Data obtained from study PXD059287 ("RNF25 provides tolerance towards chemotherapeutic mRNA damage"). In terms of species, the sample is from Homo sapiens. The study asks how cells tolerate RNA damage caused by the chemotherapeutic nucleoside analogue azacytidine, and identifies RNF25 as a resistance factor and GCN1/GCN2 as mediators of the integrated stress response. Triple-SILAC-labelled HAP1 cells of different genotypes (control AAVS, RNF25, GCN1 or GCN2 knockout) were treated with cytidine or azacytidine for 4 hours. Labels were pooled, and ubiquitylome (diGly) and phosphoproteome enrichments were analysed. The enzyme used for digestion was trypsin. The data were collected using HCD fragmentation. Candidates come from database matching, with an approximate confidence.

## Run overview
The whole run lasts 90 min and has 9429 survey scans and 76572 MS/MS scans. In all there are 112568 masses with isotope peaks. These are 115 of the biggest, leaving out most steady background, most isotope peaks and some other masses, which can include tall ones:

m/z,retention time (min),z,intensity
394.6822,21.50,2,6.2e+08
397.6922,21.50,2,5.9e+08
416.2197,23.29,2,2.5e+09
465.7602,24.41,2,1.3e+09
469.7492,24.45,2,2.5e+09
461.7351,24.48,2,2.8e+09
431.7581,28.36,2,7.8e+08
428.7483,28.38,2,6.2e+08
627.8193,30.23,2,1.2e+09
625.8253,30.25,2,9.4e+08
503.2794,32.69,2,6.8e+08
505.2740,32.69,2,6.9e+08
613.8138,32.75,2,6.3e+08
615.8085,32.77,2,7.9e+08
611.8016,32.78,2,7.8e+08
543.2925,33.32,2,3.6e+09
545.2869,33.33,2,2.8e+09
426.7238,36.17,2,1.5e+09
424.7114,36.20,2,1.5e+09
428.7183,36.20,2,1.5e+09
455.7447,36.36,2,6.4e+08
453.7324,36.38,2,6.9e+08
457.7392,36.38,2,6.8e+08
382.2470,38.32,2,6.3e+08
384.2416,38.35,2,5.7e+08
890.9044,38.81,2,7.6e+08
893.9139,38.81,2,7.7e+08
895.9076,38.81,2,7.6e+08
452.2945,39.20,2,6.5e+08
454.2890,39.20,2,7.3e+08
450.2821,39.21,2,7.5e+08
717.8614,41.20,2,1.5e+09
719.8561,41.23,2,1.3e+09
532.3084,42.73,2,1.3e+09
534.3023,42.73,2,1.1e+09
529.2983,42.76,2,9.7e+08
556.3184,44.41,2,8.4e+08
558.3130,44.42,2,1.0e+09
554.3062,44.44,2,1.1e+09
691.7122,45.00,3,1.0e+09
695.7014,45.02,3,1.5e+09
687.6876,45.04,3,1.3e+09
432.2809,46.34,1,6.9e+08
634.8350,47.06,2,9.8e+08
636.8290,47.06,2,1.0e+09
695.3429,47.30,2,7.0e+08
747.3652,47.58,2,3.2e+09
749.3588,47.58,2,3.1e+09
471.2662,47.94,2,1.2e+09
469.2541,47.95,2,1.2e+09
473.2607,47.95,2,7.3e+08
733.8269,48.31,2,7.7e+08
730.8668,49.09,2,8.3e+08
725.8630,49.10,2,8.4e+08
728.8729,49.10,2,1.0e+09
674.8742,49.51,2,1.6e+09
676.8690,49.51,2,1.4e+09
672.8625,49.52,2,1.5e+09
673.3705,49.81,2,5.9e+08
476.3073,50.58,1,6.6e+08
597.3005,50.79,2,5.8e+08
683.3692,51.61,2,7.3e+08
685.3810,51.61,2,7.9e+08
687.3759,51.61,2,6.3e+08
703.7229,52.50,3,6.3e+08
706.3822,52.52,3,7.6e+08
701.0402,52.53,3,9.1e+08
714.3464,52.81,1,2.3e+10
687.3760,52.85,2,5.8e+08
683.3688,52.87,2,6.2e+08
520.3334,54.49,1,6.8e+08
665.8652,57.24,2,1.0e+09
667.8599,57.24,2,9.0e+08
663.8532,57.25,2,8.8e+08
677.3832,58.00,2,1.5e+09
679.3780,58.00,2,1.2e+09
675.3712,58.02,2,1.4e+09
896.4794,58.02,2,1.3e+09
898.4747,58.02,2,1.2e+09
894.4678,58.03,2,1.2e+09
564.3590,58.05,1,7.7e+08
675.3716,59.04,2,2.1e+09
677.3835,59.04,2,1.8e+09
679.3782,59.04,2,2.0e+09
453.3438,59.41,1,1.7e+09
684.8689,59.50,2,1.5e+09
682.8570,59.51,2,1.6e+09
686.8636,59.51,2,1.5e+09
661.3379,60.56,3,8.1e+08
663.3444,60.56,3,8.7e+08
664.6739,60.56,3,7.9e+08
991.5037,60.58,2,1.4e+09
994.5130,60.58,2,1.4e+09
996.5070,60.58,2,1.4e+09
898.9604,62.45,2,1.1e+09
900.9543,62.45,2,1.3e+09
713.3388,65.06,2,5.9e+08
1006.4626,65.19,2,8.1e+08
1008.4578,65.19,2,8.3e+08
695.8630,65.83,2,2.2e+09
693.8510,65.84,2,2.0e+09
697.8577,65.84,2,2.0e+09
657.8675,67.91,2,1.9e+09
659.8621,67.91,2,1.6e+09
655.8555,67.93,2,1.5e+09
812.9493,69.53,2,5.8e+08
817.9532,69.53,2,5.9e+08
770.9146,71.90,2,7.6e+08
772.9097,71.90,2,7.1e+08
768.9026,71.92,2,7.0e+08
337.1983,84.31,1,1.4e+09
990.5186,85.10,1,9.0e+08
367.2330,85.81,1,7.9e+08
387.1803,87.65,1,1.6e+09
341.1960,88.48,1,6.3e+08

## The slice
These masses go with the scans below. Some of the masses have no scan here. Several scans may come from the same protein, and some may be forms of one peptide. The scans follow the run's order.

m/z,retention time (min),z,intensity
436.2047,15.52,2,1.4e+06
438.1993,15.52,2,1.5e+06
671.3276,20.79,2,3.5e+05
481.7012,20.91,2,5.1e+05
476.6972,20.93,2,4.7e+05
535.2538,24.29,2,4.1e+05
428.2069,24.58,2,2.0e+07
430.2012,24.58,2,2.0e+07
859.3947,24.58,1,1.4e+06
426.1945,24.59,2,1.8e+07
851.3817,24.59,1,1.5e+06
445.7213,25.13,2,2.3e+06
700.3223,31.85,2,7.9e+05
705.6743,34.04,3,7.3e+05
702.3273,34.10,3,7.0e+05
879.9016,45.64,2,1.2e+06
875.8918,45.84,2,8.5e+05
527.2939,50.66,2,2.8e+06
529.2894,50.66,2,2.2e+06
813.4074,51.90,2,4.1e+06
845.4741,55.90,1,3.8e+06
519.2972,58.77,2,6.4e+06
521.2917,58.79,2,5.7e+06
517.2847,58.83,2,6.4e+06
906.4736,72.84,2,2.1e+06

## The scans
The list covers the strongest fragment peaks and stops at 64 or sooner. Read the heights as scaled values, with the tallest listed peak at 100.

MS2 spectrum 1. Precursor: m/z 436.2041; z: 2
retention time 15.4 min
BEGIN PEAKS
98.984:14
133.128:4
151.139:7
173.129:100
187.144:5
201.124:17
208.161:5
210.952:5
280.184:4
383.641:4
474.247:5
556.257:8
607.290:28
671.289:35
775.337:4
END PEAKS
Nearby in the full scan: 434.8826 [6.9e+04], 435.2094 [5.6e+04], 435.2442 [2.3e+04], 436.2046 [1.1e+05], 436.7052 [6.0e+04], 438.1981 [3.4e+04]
Assignments: 151.139 -> y1 | 280.184 -> y2 | 556.257 -> y4 | 671.289 -> y5 | 201.124 -> b2 | 133.128 -> y1-H2O | 607.290 -> y5-CH4SO | 173.129 -> a2
Assignment: SLDEM(+15.99)EK(+4.03) - 99%
Protein: Splicing factor, proline- and glutamine-rich (SFPQ, P23246)

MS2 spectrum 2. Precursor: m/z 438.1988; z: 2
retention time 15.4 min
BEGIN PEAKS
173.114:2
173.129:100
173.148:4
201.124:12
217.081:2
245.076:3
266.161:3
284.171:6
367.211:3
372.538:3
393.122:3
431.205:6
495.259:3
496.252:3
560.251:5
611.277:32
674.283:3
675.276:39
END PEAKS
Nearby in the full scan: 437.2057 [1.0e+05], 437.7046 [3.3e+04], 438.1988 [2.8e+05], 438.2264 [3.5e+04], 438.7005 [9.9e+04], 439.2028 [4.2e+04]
Relative to scan 1, this peptide measures about 3.99 Da heavier. Recurring here: scan 1's b2. Moved by the same mass: that scan's y2 to 284.171, y4 to 560.251, y5 to 675.276.
Assignments: 284.171 -> y2 | 431.205 -> y3 | 560.251 -> y4 | 675.276 -> y5 | 201.124 -> b2 | 266.161 -> y2-H2O | 367.211 -> y3-CH4SO | 496.252 -> y4-CH4SO | 611.277 -> y5-CH4SO | 173.129 -> a2 | 217.081 -> internal DE-CO | 245.076 -> internal DE
Assignment: SLDEM(+15.99)EK(+8.01) - 99%
Protein: Splicing factor, proline- and glutamine-rich (SFPQ, P23246)

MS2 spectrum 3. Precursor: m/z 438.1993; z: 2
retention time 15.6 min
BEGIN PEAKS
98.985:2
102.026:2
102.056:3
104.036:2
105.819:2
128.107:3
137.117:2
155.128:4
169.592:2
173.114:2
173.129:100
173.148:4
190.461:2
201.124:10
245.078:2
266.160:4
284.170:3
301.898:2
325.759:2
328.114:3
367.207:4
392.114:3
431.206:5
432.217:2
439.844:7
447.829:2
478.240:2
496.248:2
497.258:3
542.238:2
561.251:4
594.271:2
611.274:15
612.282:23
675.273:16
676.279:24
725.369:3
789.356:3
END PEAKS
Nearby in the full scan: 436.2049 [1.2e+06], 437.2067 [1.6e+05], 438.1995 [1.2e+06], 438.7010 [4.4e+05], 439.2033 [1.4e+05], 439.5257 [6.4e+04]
The same precursor as scan 2 and at about the same time. Shared peaks include scan 2's b2, y2, y3 and y5.
Assignments: 155.128 -> y1 | 284.170 -> y2 | 431.206 -> y3 | 675.273 -> y5 | 201.124 -> b2 | 137.117 -> y1-H2O | 266.160 -> y2-H2O | 367.207 -> y3-CH4SO | 496.248 -> y4-CH4SO | 542.238 -> y4-H2O | 611.274 -> y5-CH4SO | 173.129 -> a2 | 245.078 -> internal DE | 392.114 -> internal DEM(+15.99) | 102.056 -> imm E
Assignment: SLDEM(+15.99)EK(+8.01) - 99%
Protein: Splicing factor, proline- and glutamine-rich (SFPQ, P23246)

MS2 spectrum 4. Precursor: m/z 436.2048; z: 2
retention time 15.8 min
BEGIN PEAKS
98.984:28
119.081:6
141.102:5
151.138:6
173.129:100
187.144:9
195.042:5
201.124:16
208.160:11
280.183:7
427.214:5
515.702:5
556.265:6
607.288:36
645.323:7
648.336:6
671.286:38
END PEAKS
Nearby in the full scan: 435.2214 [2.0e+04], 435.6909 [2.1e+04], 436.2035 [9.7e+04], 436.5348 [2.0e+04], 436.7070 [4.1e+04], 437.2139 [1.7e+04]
Same precursor as scan 1 and at about the same time. Shared peaks include scan 1's b2, y1, y2, y4 and y5.
Assignments: 151.138 -> y1 | 280.183 -> y2 | 427.214 -> y3 | 556.265 -> y4 | 671.286 -> y5 | 201.124 -> b2 | 607.288 -> y5-CH4SO | 173.129 -> a2
Assignment: SLDEM(+15.99)EK(+4.03) - 99%
Protein: Splicing factor, proline- and glutamine-rich (SFPQ, P23246)

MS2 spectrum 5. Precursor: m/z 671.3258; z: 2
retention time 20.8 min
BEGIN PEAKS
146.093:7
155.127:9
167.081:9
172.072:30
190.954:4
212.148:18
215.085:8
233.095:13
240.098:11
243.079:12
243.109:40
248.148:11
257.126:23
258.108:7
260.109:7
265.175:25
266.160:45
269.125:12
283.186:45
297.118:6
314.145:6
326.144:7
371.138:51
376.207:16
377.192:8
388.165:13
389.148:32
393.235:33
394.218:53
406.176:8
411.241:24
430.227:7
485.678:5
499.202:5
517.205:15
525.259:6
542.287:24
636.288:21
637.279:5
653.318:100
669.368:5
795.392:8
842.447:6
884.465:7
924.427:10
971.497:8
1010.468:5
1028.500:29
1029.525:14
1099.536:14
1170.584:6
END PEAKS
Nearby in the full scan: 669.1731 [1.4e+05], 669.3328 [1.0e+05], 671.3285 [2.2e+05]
Assignments: 155.127 -> y1 | 212.148 -> y2 | 669.368 -> y7 | 884.465 -> y9 | 971.497 -> y10 | 1028.500 -> y11 | 1099.536 -> y12 | 1170.584 -> y13 | 172.072 -> b2 | 243.109 -> b3 | 314.145 -> b4 | 297.118 -> b4-NH3
Assignment: GNAAGSSQTGDALGK(+8.01) - 98%
Protein: Transcription factor 12 (TCF12, Q99081)

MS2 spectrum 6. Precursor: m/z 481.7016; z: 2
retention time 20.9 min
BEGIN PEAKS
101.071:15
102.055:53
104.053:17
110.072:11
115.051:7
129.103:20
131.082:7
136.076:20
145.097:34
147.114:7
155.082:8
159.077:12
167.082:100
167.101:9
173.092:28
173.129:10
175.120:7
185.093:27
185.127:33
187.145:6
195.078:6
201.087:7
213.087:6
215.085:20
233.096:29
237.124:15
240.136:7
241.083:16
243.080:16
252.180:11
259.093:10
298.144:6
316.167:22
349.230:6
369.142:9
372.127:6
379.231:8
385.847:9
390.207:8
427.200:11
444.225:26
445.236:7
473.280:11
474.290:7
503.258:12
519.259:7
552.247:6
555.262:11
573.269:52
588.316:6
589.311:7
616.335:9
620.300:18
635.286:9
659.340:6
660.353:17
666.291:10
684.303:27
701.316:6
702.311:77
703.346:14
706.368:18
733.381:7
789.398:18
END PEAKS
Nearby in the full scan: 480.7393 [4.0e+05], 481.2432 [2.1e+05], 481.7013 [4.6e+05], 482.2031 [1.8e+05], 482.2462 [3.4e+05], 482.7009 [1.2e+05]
Assignments: 185.127 -> y1 | 316.167 -> y2 | 444.225 -> y3 | 573.269 -> y4 | 702.311 -> y5 | 427.200 -> y3-NH3 | 555.262 -> y4-H2O | 684.303 -> y5-H2O | 243.080 -> b2-H2O | 102.055 -> a1 | 233.096 -> a2 | 101.071 -> imm Q | 104.053 -> imm M
Assignment: EMEEQMR(+10.01) - 99%
Protein: Splicing factor, proline- and glutamine-rich (SFPQ, P23246)

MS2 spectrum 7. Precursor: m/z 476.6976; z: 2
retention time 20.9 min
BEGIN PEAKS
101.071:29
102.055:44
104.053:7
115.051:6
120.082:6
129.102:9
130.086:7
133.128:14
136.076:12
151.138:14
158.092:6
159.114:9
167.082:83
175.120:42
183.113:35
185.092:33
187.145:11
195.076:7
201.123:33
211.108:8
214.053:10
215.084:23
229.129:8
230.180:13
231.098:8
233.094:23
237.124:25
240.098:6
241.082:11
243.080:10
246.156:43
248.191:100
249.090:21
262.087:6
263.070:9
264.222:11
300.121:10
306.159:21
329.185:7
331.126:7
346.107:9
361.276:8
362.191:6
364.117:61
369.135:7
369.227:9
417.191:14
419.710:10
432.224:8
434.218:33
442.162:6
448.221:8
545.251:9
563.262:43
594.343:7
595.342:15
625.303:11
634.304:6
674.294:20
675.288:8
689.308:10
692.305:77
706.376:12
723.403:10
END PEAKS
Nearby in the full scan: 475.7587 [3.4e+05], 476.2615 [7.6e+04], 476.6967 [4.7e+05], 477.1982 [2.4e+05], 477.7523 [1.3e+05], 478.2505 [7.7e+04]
Compared with scan 6, this peptide measures about 10.01 Da lighter. Moved by the same mass: that scan's y1 to 175.120, y2 to 306.159, y3 to 434.218, y4 to 563.262, y5 to 692.305.
Assignments: 175.120 -> y1 | 306.159 -> y2 | 434.218 -> y3 | 563.262 -> y4 | 692.305 -> y5 | 158.092 -> y1-NH3 | 417.191 -> y3-NH3 | 545.251 -> y4-H2O | 674.294 -> y5-H2O | 243.080 -> b2-H2O | 102.055 -> a1 | 233.094 -> a2 | 101.071 -> imm Q | 104.053 -> imm M
Assignment: EMEEQMR - 99%
Protein: Splicing factor, proline- and glutamine-rich (SFPQ, P23246)

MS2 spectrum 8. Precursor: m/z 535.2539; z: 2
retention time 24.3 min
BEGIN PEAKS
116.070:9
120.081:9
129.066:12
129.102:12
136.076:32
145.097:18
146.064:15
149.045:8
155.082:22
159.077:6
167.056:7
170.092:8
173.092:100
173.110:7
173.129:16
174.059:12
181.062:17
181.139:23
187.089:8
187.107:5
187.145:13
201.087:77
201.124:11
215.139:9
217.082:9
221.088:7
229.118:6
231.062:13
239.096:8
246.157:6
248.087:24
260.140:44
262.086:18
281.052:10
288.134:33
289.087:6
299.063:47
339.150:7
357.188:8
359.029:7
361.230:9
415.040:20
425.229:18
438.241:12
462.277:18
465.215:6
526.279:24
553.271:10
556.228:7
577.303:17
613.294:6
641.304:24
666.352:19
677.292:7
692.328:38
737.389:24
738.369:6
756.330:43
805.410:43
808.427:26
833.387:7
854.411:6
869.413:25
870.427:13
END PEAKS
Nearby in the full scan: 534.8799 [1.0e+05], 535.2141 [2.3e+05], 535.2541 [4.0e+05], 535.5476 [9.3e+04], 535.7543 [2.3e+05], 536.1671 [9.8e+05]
Assignments: 181.139 -> y1 | 425.229 -> y3 | 526.279 -> y4 | 641.304 -> y5 | 756.330 -> y6 | 869.413 -> y7 | 201.087 -> b2 | 361.230 -> y3-CH4SO | 462.277 -> y4-CH4SO | 577.303 -> y5-CH4SO | 692.328 -> y6-CH4SO | 173.092 -> a2
Assignment: AELDDTPM(+15.99)R(+6.02) - 99%
Protein: Splicing factor, proline- and glutamine-rich (SFPQ, P23246)

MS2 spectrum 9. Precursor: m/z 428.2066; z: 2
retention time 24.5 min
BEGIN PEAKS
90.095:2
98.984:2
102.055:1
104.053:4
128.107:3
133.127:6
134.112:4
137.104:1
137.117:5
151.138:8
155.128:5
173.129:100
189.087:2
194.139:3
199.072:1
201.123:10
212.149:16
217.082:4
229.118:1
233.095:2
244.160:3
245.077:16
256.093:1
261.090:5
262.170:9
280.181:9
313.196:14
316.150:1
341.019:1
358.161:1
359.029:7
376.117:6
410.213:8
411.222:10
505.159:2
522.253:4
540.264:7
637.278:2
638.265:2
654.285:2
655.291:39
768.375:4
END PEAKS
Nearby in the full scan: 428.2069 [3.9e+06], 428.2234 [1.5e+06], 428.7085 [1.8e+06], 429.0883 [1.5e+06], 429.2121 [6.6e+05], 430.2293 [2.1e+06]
Compared with scan 1, this peptide measures about 16.00 Da lighter. The peaks in common include that scan's b2, y1 and y2. Shifted by that mass: that scan's y4 to 540.264, y5 to 655.291.
Assignments: 151.138 -> y1 | 280.181 -> y2 | 411.222 -> y3 | 540.264 -> y4 | 655.291 -> y5 | 768.375 -> y6 | 201.123 -> b2 | 316.150 -> b3 | 133.127 -> y1-H2O | 134.112 -> y1-NH3 | 262.170 -> y2-H2O | 522.253 -> y4-H2O | 637.278 -> y5-H2O | 638.265 -> y5-NH3 | 173.129 -> a2 | 217.082 -> internal DE-CO | 229.118 -> internal LD | 233.095 -> internal EM-CO | 245.077 -> internal DE | 261.090 -> internal EM | 358.161 -> internal LDE | 376.117 -> internal DEM | 505.159 -> internal DEME | 102.055 -> imm E | 104.053 -> imm M
Assignment: SLDEMEK(+4.03) - 99%
Protein: Splicing factor, proline- and glutamine-rich (SFPQ, P23246)

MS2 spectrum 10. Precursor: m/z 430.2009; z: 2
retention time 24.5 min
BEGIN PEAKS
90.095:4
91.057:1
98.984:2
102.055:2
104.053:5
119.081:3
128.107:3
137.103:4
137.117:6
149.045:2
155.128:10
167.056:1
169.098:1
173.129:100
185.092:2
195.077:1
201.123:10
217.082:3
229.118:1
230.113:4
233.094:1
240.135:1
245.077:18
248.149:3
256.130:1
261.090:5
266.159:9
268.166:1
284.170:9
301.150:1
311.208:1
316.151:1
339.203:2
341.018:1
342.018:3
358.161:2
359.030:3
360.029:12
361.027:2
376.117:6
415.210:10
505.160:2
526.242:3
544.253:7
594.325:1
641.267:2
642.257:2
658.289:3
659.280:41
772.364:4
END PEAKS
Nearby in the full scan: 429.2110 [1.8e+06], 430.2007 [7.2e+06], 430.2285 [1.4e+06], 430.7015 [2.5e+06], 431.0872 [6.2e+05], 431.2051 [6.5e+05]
Relative to scan 2, the neutral mass is about 16.00 Da lighter. The peaks in common include scan 2's b2 and y2. Moved by the same mass: scan 2's y3 to 415.210, y4 to 544.253, y5 to 659.280.
Assignments: 155.128 -> y1 | 284.170 -> y2 | 415.210 -> y3 | 544.253 -> y4 | 659.280 -> y5 | 772.364 -> y6 | 201.123 -> b2 | 316.151 -> b3 | 137.117 -> y1-H2O | 266.159 -> y2-H2O | 526.242 -> y4-H2O | 641.267 -> y5-H2O | 642.257 -> y5-NH3 | 173.129 -> a2 | 217.082 -> internal DE-CO | 229.118 -> internal LD | 233.094 -> internal EM-CO | 245.077 -> internal DE | 261.090 -> internal EM | 358.161 -> internal LDE | 376.117 -> internal DEM | 505.160 -> internal DEME | 102.055 -> imm E | 104.053 -> imm M
Assignment: SLDEMEK(+8.01) - 99%
Protein: Splicing factor, proline- and glutamine-rich (SFPQ, P23246)

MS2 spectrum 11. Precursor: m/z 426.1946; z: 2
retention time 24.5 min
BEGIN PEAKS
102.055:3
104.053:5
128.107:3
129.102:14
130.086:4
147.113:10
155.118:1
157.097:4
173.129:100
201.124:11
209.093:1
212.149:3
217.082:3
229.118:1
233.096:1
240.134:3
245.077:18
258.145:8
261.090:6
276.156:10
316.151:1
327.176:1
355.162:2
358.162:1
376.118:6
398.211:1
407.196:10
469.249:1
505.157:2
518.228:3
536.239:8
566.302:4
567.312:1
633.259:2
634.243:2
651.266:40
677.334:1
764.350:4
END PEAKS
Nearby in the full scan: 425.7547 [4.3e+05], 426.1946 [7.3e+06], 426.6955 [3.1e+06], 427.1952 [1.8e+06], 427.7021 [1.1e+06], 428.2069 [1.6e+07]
Relative to scan 9, this peptide measures about 4.02 Da lighter. Recurring here: that scan's b2 and b3. Shifted by that mass: that scan's y1 to 147.113, y2 to 276.156, y3 to 407.196, y4 to 536.239, y5 to 651.266.
Assignments: 147.113 -> y1 | 276.156 -> y2 | 407.196 -> y3 | 536.239 -> y4 | 651.266 -> y5 | 764.350 -> y6 | 201.124 -> b2 | 316.151 -> b3 | 129.102 -> y1-H2O | 130.086 -> y1-NH3 | 258.145 -> y2-H2O | 518.228 -> y4-H2O | 633.259 -> y5-H2O | 634.243 -> y5-NH3 | 173.129 -> a2 | 217.082 -> internal DE-CO | 229.118 -> internal LD | 233.096 -> internal EM-CO | 245.077 -> internal DE | 261.090 -> internal EM | 358.162 -> internal LDE | 376.118 -> internal DEM | 505.157 -> internal DEME | 102.055 -> imm E | 104.053 -> imm M
Assignment: SLDEMEK - 99%
Protein: Splicing factor, proline- and glutamine-rich (SFPQ, P23246)

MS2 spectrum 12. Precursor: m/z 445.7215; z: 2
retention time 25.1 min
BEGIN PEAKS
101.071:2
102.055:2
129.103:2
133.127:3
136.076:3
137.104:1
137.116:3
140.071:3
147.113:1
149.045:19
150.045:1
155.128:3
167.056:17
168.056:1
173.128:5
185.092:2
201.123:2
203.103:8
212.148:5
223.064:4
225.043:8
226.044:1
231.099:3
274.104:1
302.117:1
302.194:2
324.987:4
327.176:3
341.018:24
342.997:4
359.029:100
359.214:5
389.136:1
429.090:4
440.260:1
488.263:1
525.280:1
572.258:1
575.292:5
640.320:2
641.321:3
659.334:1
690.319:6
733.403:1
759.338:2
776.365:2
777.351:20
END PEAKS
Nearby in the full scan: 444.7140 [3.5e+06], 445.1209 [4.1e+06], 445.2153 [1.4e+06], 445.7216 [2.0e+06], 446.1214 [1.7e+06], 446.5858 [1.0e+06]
Assignments: 155.128 -> y1 | 302.194 -> y2 | 359.214 -> y3 | 488.263 -> y4 | 575.292 -> y5 | 690.319 -> y6 | 777.351 -> y7 | 201.123 -> b2 | 137.116 -> y1-H2O | 759.338 -> y7-H2O | 173.128 -> a2 | 102.055 -> imm E
Assignment: ISDSEGFK(+8.01) - 99%
Protein: Splicing factor, proline- and glutamine-rich (SFPQ, P23246)

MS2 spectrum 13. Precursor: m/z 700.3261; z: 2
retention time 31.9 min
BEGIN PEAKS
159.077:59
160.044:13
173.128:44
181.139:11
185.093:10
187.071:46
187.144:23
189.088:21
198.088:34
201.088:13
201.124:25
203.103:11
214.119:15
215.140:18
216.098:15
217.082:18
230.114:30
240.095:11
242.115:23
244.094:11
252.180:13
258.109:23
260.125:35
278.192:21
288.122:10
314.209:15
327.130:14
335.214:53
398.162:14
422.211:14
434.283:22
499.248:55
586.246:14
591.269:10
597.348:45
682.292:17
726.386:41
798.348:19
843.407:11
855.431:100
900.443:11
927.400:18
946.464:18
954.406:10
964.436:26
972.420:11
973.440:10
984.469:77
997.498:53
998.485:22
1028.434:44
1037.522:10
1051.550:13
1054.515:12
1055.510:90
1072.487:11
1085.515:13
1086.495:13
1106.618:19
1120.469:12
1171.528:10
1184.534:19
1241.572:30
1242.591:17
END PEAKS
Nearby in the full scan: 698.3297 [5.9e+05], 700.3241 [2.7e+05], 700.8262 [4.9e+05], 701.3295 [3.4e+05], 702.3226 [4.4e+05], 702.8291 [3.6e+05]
Assignments: 181.139 -> y1 | 278.192 -> y2 | 335.214 -> y3 | 434.283 -> y4 | 597.348 -> y5 | 726.386 -> y6 | 855.431 -> y7 | 984.469 -> y8 | 1055.510 -> y9 | 1241.572 -> y11 | 159.077 -> b2 | 216.098 -> b3 | 198.088 -> b3-H2O | 327.130 -> b4-H2O | 398.162 -> b5-H2O | 187.071 -> internal GE | 201.088 -> internal EA | 258.109 -> internal GEA
Assignment: GTGEAEEEYVGPR(+6.02) - 99%
Protein: Bystin (BYSL, Q13895)

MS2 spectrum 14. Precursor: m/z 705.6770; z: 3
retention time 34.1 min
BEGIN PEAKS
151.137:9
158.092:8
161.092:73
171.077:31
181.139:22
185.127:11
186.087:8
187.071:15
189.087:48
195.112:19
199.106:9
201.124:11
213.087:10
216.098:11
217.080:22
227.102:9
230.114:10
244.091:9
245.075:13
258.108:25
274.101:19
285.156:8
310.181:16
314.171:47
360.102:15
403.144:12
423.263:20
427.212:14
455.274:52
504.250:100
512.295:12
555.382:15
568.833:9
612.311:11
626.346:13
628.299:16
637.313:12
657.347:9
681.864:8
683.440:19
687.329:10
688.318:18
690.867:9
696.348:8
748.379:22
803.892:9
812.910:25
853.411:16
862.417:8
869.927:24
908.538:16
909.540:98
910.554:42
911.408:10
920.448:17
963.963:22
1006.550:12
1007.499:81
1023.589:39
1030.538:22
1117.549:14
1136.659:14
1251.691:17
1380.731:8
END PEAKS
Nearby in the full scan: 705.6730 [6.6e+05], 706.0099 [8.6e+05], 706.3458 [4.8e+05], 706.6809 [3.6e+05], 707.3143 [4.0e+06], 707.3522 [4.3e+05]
Assignments: 181.139 -> y1 | 310.181 -> y2 | 423.263 -> y3 | 555.382 -> y4 | 683.440 -> y5 | 909.540 -> y7 | 455.274 -> y7^2+ | 1023.589 -> y8 | 512.295 -> y8^2+ | 1136.659 -> y9 | 568.833 -> y9^2+ | 1251.691 -> y10 | 626.346 -> y10^2+ | 1380.731 -> y11 | 690.867 -> y11^2+ | 748.379 -> y12^2+ | 812.910 -> y13^2+ | 869.927 -> y14^2+ | 920.448 -> y15^2+ | 963.963 -> y16^2+ | 1007.499 -> y17^2+ | 189.087 -> b2 | 1006.550 -> y8-NH3 | 681.864 -> y11-H2O^2+ | 803.892 -> y13-H2O^2+ | 171.077 -> b2-H2O | 258.108 -> b3-H2O | 161.092 -> a2 | 199.106 -> internal PE-CO | 216.098 -> internal TN | 217.080 -> internal ED-CO | 227.102 -> internal PE | 244.091 -> internal NE | 245.075 -> internal ED | 360.102 -> internal DED
Assignment: TSSTNEDEDLNPEQK(+4.03)IER(+6.02) - 99%
Protein: Transcription factor 12 (TCF12, Q99081)

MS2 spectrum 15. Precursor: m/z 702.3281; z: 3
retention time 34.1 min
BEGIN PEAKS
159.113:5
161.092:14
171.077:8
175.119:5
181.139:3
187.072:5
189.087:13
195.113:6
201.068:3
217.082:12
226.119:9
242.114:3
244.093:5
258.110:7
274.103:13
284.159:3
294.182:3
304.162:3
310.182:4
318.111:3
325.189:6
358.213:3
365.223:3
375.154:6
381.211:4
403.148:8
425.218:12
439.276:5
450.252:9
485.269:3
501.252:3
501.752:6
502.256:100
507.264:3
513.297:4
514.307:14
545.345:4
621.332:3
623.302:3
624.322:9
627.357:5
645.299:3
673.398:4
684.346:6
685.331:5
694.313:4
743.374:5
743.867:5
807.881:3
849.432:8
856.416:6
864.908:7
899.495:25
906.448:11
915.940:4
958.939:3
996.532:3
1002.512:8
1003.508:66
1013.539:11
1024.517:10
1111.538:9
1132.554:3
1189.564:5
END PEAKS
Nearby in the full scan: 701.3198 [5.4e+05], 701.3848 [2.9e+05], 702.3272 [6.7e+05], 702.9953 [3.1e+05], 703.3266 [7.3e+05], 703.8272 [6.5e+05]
Against scan 14, this peptide measures about 10.05 Da lighter. The peaks in common include that scan's b2. Moved by the same mass, divided by the ion's charge: scan 14's y4 to 545.345, y5 to 673.398, y7 to 899.495, y7^2+ to 450.252, y8 to 1013.539.
Assignments: 175.119 -> y1 | 304.162 -> y2 | 545.345 -> y4 | 673.398 -> y5 | 899.495 -> y7 | 450.252 -> y7^2+ | 1013.539 -> y8 | 621.332 -> y10^2+ | 743.374 -> y12^2+ | 807.881 -> y13^2+ | 864.908 -> y14^2+ | 958.939 -> y16^2+ | 189.087 -> b2 | 171.077 -> b2-H2O | 258.110 -> b3-H2O | 161.092 -> a2 | 325.189 -> internal LNP
Assignment: TSSTNEDEDLNPEQKIER - 99%
Protein: Transcription factor 12 (TCF12, Q99081)

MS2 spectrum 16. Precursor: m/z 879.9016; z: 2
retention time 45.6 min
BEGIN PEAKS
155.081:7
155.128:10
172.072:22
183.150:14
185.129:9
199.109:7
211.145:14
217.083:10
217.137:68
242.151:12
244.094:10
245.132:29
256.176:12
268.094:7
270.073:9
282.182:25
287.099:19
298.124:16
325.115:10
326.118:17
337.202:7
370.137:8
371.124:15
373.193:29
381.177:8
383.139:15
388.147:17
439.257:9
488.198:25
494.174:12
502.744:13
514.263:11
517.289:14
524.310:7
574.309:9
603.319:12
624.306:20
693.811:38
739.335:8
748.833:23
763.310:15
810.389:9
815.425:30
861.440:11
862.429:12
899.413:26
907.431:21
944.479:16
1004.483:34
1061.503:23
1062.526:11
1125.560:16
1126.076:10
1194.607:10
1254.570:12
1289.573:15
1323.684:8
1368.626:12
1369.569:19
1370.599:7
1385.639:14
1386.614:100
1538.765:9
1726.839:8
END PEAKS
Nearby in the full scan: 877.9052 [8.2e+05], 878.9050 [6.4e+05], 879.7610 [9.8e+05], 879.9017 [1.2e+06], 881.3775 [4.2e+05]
Assignments: 488.198 -> y4 | 624.306 -> y5 | 739.335 -> y6 | 907.431 -> y8 | 1004.483 -> y9 | 502.744 -> y9^2+ | 1061.503 -> y10 | 1289.573 -> y11 | 1386.614 -> y12 | 693.811 -> y12^2+ | 245.132 -> b2 | 373.193 -> b3 | 244.094 -> y2-H2O | 1369.569 -> y12-NH3 | 748.833 -> y13-H2O^2+ | 1254.570 -> b11-NH3 | 217.137 -> a2 | 155.081 -> internal GP | 242.151 -> internal LQ | 298.124 -> internal PC[+125.0477]-CO | 326.118 -> internal PC[+125.0477] | 381.177 -> internal PPAD | 383.139 -> internal PC[+125.0477]G | 517.289 -> internal PPADK[+8.0142]
Assignment: MLQPC[+125.0477]GPPADK[+8.0142]PEEN - 90%
Protein: Splicing factor 3B subunit 5 (SF3B5, Q9BWJ5)

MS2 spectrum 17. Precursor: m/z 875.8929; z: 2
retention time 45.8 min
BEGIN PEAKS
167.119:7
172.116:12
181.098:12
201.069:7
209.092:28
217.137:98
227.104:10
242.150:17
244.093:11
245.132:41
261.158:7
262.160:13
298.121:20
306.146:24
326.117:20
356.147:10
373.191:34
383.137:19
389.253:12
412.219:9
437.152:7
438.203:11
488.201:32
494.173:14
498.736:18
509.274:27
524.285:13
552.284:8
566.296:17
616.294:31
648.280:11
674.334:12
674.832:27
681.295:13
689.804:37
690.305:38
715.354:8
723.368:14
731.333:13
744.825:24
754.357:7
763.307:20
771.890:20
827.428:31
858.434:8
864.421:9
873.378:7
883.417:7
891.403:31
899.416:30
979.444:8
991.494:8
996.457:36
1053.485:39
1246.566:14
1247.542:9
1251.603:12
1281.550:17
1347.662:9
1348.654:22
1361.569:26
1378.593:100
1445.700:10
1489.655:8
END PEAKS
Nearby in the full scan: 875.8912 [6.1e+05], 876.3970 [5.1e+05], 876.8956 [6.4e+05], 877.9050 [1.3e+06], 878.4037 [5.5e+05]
Relative to scan 16, the neutral mass is about 8.02 Da lighter. Shared peaks include scan 16's b2, b3 and y4. Shifted by that mass, divided by the ion's charge: that scan's y5 to 616.294, y6 to 731.333, y8 to 899.416, y9 to 996.457, y9^2+ to 498.736.
Assignments: 488.201 -> y4 | 616.294 -> y5 | 731.333 -> y6 | 899.416 -> y8 | 996.457 -> y9 | 498.736 -> y9^2+ | 1053.485 -> y10 | 1281.550 -> y11 | 1378.593 -> y12 | 689.804 -> y12^2+ | 245.132 -> b2 | 373.191 -> b3 | 1489.655 -> b13 | 244.093 -> y2-H2O | 979.444 -> y9-NH3 | 1361.569 -> y12-NH3 | 681.295 -> y12-NH3^2+ | 744.825 -> y13-H2O^2+ | 1246.566 -> b11-NH3 | 217.137 -> a2 | 209.092 -> internal PE-H2O | 227.104 -> internal PE | 242.150 -> internal LQ | 298.121 -> internal PC[+125.0477]-CO | 326.117 -> internal PC[+125.0477] | 356.147 -> internal PEE | 383.137 -> internal PC[+125.0477]G | 412.219 -> internal PADK | 509.274 -> internal PPADK | 648.280 -> internal PC[+125.0477]GPPA | 690.305 -> y12^2+ M+1
Assignment: MLQPC[+125.0477]GPPADKPEEN - 90%
Protein: Splicing factor 3B subunit 5 (SF3B5, Q9BWJ5)

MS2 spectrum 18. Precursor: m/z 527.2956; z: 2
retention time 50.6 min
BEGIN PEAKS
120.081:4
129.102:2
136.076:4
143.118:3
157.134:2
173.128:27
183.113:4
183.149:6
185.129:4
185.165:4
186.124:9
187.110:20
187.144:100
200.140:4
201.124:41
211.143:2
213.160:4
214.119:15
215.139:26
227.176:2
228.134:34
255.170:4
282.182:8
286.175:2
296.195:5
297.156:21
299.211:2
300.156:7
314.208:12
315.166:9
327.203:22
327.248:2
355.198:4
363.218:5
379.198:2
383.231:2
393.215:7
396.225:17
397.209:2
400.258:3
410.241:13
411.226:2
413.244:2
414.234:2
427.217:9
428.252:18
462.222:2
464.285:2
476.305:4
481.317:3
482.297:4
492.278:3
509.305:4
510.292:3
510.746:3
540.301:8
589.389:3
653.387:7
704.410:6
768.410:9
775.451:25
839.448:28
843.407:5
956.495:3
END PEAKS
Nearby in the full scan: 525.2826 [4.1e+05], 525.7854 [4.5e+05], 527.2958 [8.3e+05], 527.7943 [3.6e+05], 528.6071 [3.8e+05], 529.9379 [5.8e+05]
Assignments: 427.217 -> y3 | 540.301 -> y4 | 653.387 -> y5 | 768.410 -> y6 | 839.448 -> y7 | 215.139 -> b2 | 286.175 -> b3 | 363.218 -> y3-CH4SO | 476.305 -> y4-CH4SO | 589.389 -> y5-CH4SO | 704.410 -> y6-CH4SO | 775.451 -> y7-CH4SO | 411.226 -> y7-H2O^2+ | 187.144 -> a2 | 300.156 -> internal LAD
Assignment: TLADIIM(+15.99)EK(+4.03) - 99%
Protein: Bystin (BYSL, Q13895)

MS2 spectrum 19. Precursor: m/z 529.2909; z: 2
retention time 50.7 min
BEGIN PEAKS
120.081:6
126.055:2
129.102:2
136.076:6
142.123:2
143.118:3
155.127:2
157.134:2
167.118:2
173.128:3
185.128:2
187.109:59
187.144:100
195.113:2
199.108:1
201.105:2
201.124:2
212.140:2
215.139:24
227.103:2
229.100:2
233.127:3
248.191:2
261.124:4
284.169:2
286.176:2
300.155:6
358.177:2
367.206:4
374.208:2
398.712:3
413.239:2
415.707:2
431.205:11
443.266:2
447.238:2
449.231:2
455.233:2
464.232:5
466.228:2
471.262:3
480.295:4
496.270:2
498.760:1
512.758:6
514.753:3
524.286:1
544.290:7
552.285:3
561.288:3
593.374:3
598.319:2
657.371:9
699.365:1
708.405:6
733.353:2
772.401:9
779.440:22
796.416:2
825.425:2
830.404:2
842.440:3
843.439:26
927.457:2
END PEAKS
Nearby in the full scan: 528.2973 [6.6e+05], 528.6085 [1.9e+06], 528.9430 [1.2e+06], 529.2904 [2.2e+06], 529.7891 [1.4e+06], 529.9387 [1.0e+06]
Compared with scan 18, the neutral mass is about 3.99 Da heavier. Recurring here: that scan's b2 and b3. Shifted by that mass: that scan's y3 to 431.205, y4 to 544.290, y5 to 657.371, y6 to 772.401, y7 to 843.439.
Assignments: 155.127 -> y1 | 284.169 -> y2 | 431.205 -> y3 | 544.290 -> y4 | 657.371 -> y5 | 772.401 -> y6 | 843.439 -> y7 | 215.139 -> b2 | 286.176 -> b3 | 367.206 -> y3-CH4SO | 593.374 -> y5-CH4SO | 708.405 -> y6-CH4SO | 779.440 -> y7-CH4SO | 825.425 -> y7-H2O | 496.270 -> b5-H2O | 187.144 -> a2 | 157.134 -> internal LA-CO | 185.128 -> internal LA | 300.155 -> internal LAD | 374.208 -> internal IIM(+15.99) | 413.239 -> internal LADI
Assignment: TLADIIM(+15.99)EK(+8.01) - 99%
Protein: Bystin (BYSL, Q13895)

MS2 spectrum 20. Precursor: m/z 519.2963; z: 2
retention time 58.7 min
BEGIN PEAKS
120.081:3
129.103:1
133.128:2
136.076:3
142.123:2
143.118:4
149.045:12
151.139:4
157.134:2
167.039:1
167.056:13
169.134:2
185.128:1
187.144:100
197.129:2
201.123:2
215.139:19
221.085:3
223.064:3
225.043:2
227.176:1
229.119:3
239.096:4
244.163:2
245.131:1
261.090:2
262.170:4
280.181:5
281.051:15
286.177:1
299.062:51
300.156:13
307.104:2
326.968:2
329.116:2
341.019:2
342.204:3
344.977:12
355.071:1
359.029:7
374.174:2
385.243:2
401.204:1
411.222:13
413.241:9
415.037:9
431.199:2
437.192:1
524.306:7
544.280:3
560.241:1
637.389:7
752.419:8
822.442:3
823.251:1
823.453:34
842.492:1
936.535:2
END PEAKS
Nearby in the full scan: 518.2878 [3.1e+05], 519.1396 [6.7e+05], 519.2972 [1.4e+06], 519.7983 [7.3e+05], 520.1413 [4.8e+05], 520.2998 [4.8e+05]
Against scan 18, the neutral mass is about 16.00 Da lighter. Recurring here: scan 18's b2 and b3. Shifted by that mass: scan 18's y3 to 411.222, y4 to 524.306, y5 to 637.389, y6 to 752.419, y7 to 823.453.
Assignments: 151.139 -> y1 | 280.181 -> y2 | 411.222 -> y3 | 524.306 -> y4 | 637.389 -> y5 | 752.419 -> y6 | 823.453 -> y7 | 936.535 -> y8 | 215.139 -> b2 | 286.177 -> b3 | 401.204 -> b4 | 133.128 -> y1-H2O | 262.170 -> y2-H2O | 197.129 -> b2-H2O | 187.144 -> a2 | 157.134 -> internal LA-CO | 185.128 -> internal LA | 201.123 -> internal DI-CO | 227.176 -> internal II | 229.119 -> internal DI | 245.131 -> internal IM | 261.090 -> internal ME | 300.156 -> internal LAD | 342.204 -> internal DII | 374.174 -> internal IME | 413.241 -> internal LADI
Assignment: TLADIIMEK(+4.03) - 99%
Protein: Bystin (BYSL, Q13895)

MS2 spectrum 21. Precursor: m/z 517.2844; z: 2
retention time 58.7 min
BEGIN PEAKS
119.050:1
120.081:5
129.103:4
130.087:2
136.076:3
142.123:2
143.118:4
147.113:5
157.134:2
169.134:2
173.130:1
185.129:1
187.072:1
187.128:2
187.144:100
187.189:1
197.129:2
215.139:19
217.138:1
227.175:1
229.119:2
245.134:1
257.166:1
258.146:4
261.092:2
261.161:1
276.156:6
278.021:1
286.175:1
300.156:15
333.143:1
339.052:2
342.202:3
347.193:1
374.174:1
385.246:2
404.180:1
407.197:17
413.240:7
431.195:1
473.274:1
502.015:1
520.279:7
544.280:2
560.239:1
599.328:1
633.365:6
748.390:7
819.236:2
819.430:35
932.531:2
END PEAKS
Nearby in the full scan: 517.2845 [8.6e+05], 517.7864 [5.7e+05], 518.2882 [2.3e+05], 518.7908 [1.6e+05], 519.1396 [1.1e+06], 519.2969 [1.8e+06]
Compared with scan 20, this peptide measures about 4.02 Da lighter. Shared peaks include scan 20's b2 and b3. Moved by the same mass: that scan's y1 to 147.113, y2 to 276.156, y3 to 407.197, y4 to 520.279, y5 to 633.365.
Assignments: 147.113 -> y1 | 276.156 -> y2 | 407.197 -> y3 | 520.279 -> y4 | 633.365 -> y5 | 748.390 -> y6 | 819.430 -> y7 | 215.139 -> b2 | 286.175 -> b3 | 129.103 -> y1-H2O | 130.087 -> y1-NH3 | 258.146 -> y2-H2O | 197.129 -> b2-H2O | 187.144 -> a2 | 157.134 -> internal LA-CO | 185.129 -> internal LA | 187.072 -> internal AD | 217.138 -> internal IM-CO | 227.175 -> internal II | 229.119 -> internal DI | 245.134 -> internal IM | 261.092 -> internal ME | 300.156 -> internal LAD | 342.202 -> internal DII | 374.174 -> internal IME | 413.240 -> internal LADI
Assignment: TLADIIMEK - 99%
Protein: Bystin (BYSL, Q13895)

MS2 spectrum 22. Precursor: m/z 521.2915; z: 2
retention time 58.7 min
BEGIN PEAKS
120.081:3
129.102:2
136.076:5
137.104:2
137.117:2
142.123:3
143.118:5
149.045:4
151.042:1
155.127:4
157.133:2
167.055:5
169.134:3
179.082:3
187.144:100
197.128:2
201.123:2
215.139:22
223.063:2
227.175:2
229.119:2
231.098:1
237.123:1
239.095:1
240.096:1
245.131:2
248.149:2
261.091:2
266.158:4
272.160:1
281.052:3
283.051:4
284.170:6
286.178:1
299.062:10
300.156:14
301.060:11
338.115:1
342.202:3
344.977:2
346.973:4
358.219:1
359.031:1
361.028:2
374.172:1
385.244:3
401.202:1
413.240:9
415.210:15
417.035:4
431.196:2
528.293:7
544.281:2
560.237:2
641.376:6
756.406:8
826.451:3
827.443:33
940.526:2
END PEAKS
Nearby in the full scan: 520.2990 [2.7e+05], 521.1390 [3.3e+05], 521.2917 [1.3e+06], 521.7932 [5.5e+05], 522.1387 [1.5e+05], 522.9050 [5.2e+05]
Compared with scan 21, this peptide measures about 8.01 Da heavier. Shared peaks include scan 21's b2 and b3. Moved by the same mass: that scan's y1 to 155.127, y2 to 284.170, y3 to 415.210, y4 to 528.293, y5 to 641.376.
Assignments: 155.127 -> y1 | 284.170 -> y2 | 415.210 -> y3 | 528.293 -> y4 | 641.376 -> y5 | 756.406 -> y6 | 827.443 -> y7 | 940.526 -> y8 | 215.139 -> b2 | 286.178 -> b3 | 401.202 -> b4 | 137.117 -> y1-H2O | 266.158 -> y2-H2O | 197.128 -> b2-H2O | 187.144 -> a2 | 201.123 -> internal DI-CO | 227.175 -> internal II | 229.119 -> internal DI | 245.131 -> internal IM | 261.091 -> internal ME | 300.156 -> internal LAD | 342.202 -> internal DII | 358.219 -> internal IIM | 374.172 -> internal IME | 413.240 -> internal LADI
Assignment: TLADIIMEK(+8.01) - 99%
Protein: Bystin (BYSL, Q13895)

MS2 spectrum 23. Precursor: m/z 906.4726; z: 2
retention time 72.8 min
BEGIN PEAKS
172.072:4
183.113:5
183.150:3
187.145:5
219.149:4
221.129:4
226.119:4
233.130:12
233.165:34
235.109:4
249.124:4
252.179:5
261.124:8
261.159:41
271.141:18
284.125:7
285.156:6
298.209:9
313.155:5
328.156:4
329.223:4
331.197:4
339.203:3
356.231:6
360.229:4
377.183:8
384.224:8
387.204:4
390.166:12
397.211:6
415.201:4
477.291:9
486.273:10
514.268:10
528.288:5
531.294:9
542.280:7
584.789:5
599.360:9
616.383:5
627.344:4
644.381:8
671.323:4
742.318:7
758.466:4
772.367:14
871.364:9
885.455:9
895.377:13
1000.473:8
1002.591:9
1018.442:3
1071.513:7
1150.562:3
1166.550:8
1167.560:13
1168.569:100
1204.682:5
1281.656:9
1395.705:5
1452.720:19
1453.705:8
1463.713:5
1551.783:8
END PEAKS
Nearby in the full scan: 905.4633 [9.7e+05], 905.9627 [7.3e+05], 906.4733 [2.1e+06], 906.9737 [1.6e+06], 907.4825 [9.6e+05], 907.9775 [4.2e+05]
Assignments: 298.209 -> y2 | 542.280 -> y4 | 671.323 -> y5 | 772.367 -> y6 | 885.455 -> y7 | 1000.473 -> y8 | 1071.513 -> y9 | 1168.569 -> y10 | 584.789 -> y10^2+ | 1281.656 -> y11 | 1395.705 -> y12 | 1452.720 -> y13 | 1551.783 -> y14 | 261.159 -> b2 | 360.229 -> b3 | 531.294 -> b5 | 644.381 -> b6 | 1150.562 -> y10-H2O | 514.268 -> b5-NH3 | 627.344 -> b6-NH3 | 233.165 -> a2 | 616.383 -> a6 | 172.072 -> internal GN | 271.141 -> internal VGN | 284.125 -> internal PAD | 285.156 -> internal GNL | 384.224 -> internal VGNL | 397.211 -> internal LPAD
Assignment: LFVGNLPADITEDEFK(+4.03) - 99%
Protein: Splicing factor, proline- and glutamine-rich (SFPQ, P23246)

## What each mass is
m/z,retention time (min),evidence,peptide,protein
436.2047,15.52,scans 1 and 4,SLDEM(+15.99)EK(+4.03),SFPQ
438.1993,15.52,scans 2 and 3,SLDEM(+15.99)EK(+8.01),SFPQ
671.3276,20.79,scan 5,GNAAGSSQTGDALGK(+8.01),TCF12
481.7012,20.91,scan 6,EMEEQMR(+10.01),SFPQ
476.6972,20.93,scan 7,EMEEQMR,SFPQ
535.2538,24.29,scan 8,AELDDTPM(+15.99)R(+6.02),SFPQ
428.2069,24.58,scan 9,SLDEMEK(+4.03),SFPQ
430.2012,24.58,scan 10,SLDEMEK(+8.01),SFPQ
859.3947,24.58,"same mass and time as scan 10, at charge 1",SLDEMEK(+8.01),SFPQ
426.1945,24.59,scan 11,SLDEMEK,SFPQ
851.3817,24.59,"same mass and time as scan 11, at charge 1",SLDEMEK,SFPQ
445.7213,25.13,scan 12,ISDSEGFK(+8.01),SFPQ
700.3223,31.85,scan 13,GTGEAEEEYVGPR(+6.02),BYSL
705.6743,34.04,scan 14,TSSTNEDEDLNPEQK(+4.03)IER(+6.02),TCF12
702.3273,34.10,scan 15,TSSTNEDEDLNPEQKIER,TCF12
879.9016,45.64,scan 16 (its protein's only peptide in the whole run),MLQPC[+125.0477]GPPADK[+8.0142]PEEN,SF3B5 (rests on one peptide)
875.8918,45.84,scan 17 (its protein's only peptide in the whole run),MLQPC[+125.0477]GPPADKPEEN,SF3B5 (rests on one peptide)
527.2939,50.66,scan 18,TLADIIM(+15.99)EK(+4.03),BYSL
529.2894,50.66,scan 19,TLADIIM(+15.99)EK(+8.01),BYSL
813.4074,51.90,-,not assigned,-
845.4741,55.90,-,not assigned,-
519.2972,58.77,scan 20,TLADIIMEK(+4.03),BYSL
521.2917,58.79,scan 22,TLADIIMEK(+8.01),BYSL
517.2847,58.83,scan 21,TLADIIMEK,BYSL
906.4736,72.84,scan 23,LFVGNLPADITEDEFK(+4.03),SFPQ

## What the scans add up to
- Scans 1, 2, 3, 4, 6, 7, 8, 9, 10, 11, 12 and 23: 5 peptides of Splicing factor, proline- and glutamine-rich (SFPQ, P23246). These scans cover residues 272-279, 299-314, 350-358, 496-502 and 584-590 of its 707 residues.
- Scans 5, 14 and 15: 2 peptides of Transcription factor 12 (TCF12, Q99081). These scans cover residues 327-341 and 557-574 of its 682 residues.
- Scans 13, 18, 19, 20, 21 and 22: 2 peptides of Bystin (BYSL, Q13895). These scans cover residues 41-53 and 146-154 of its 437 residues.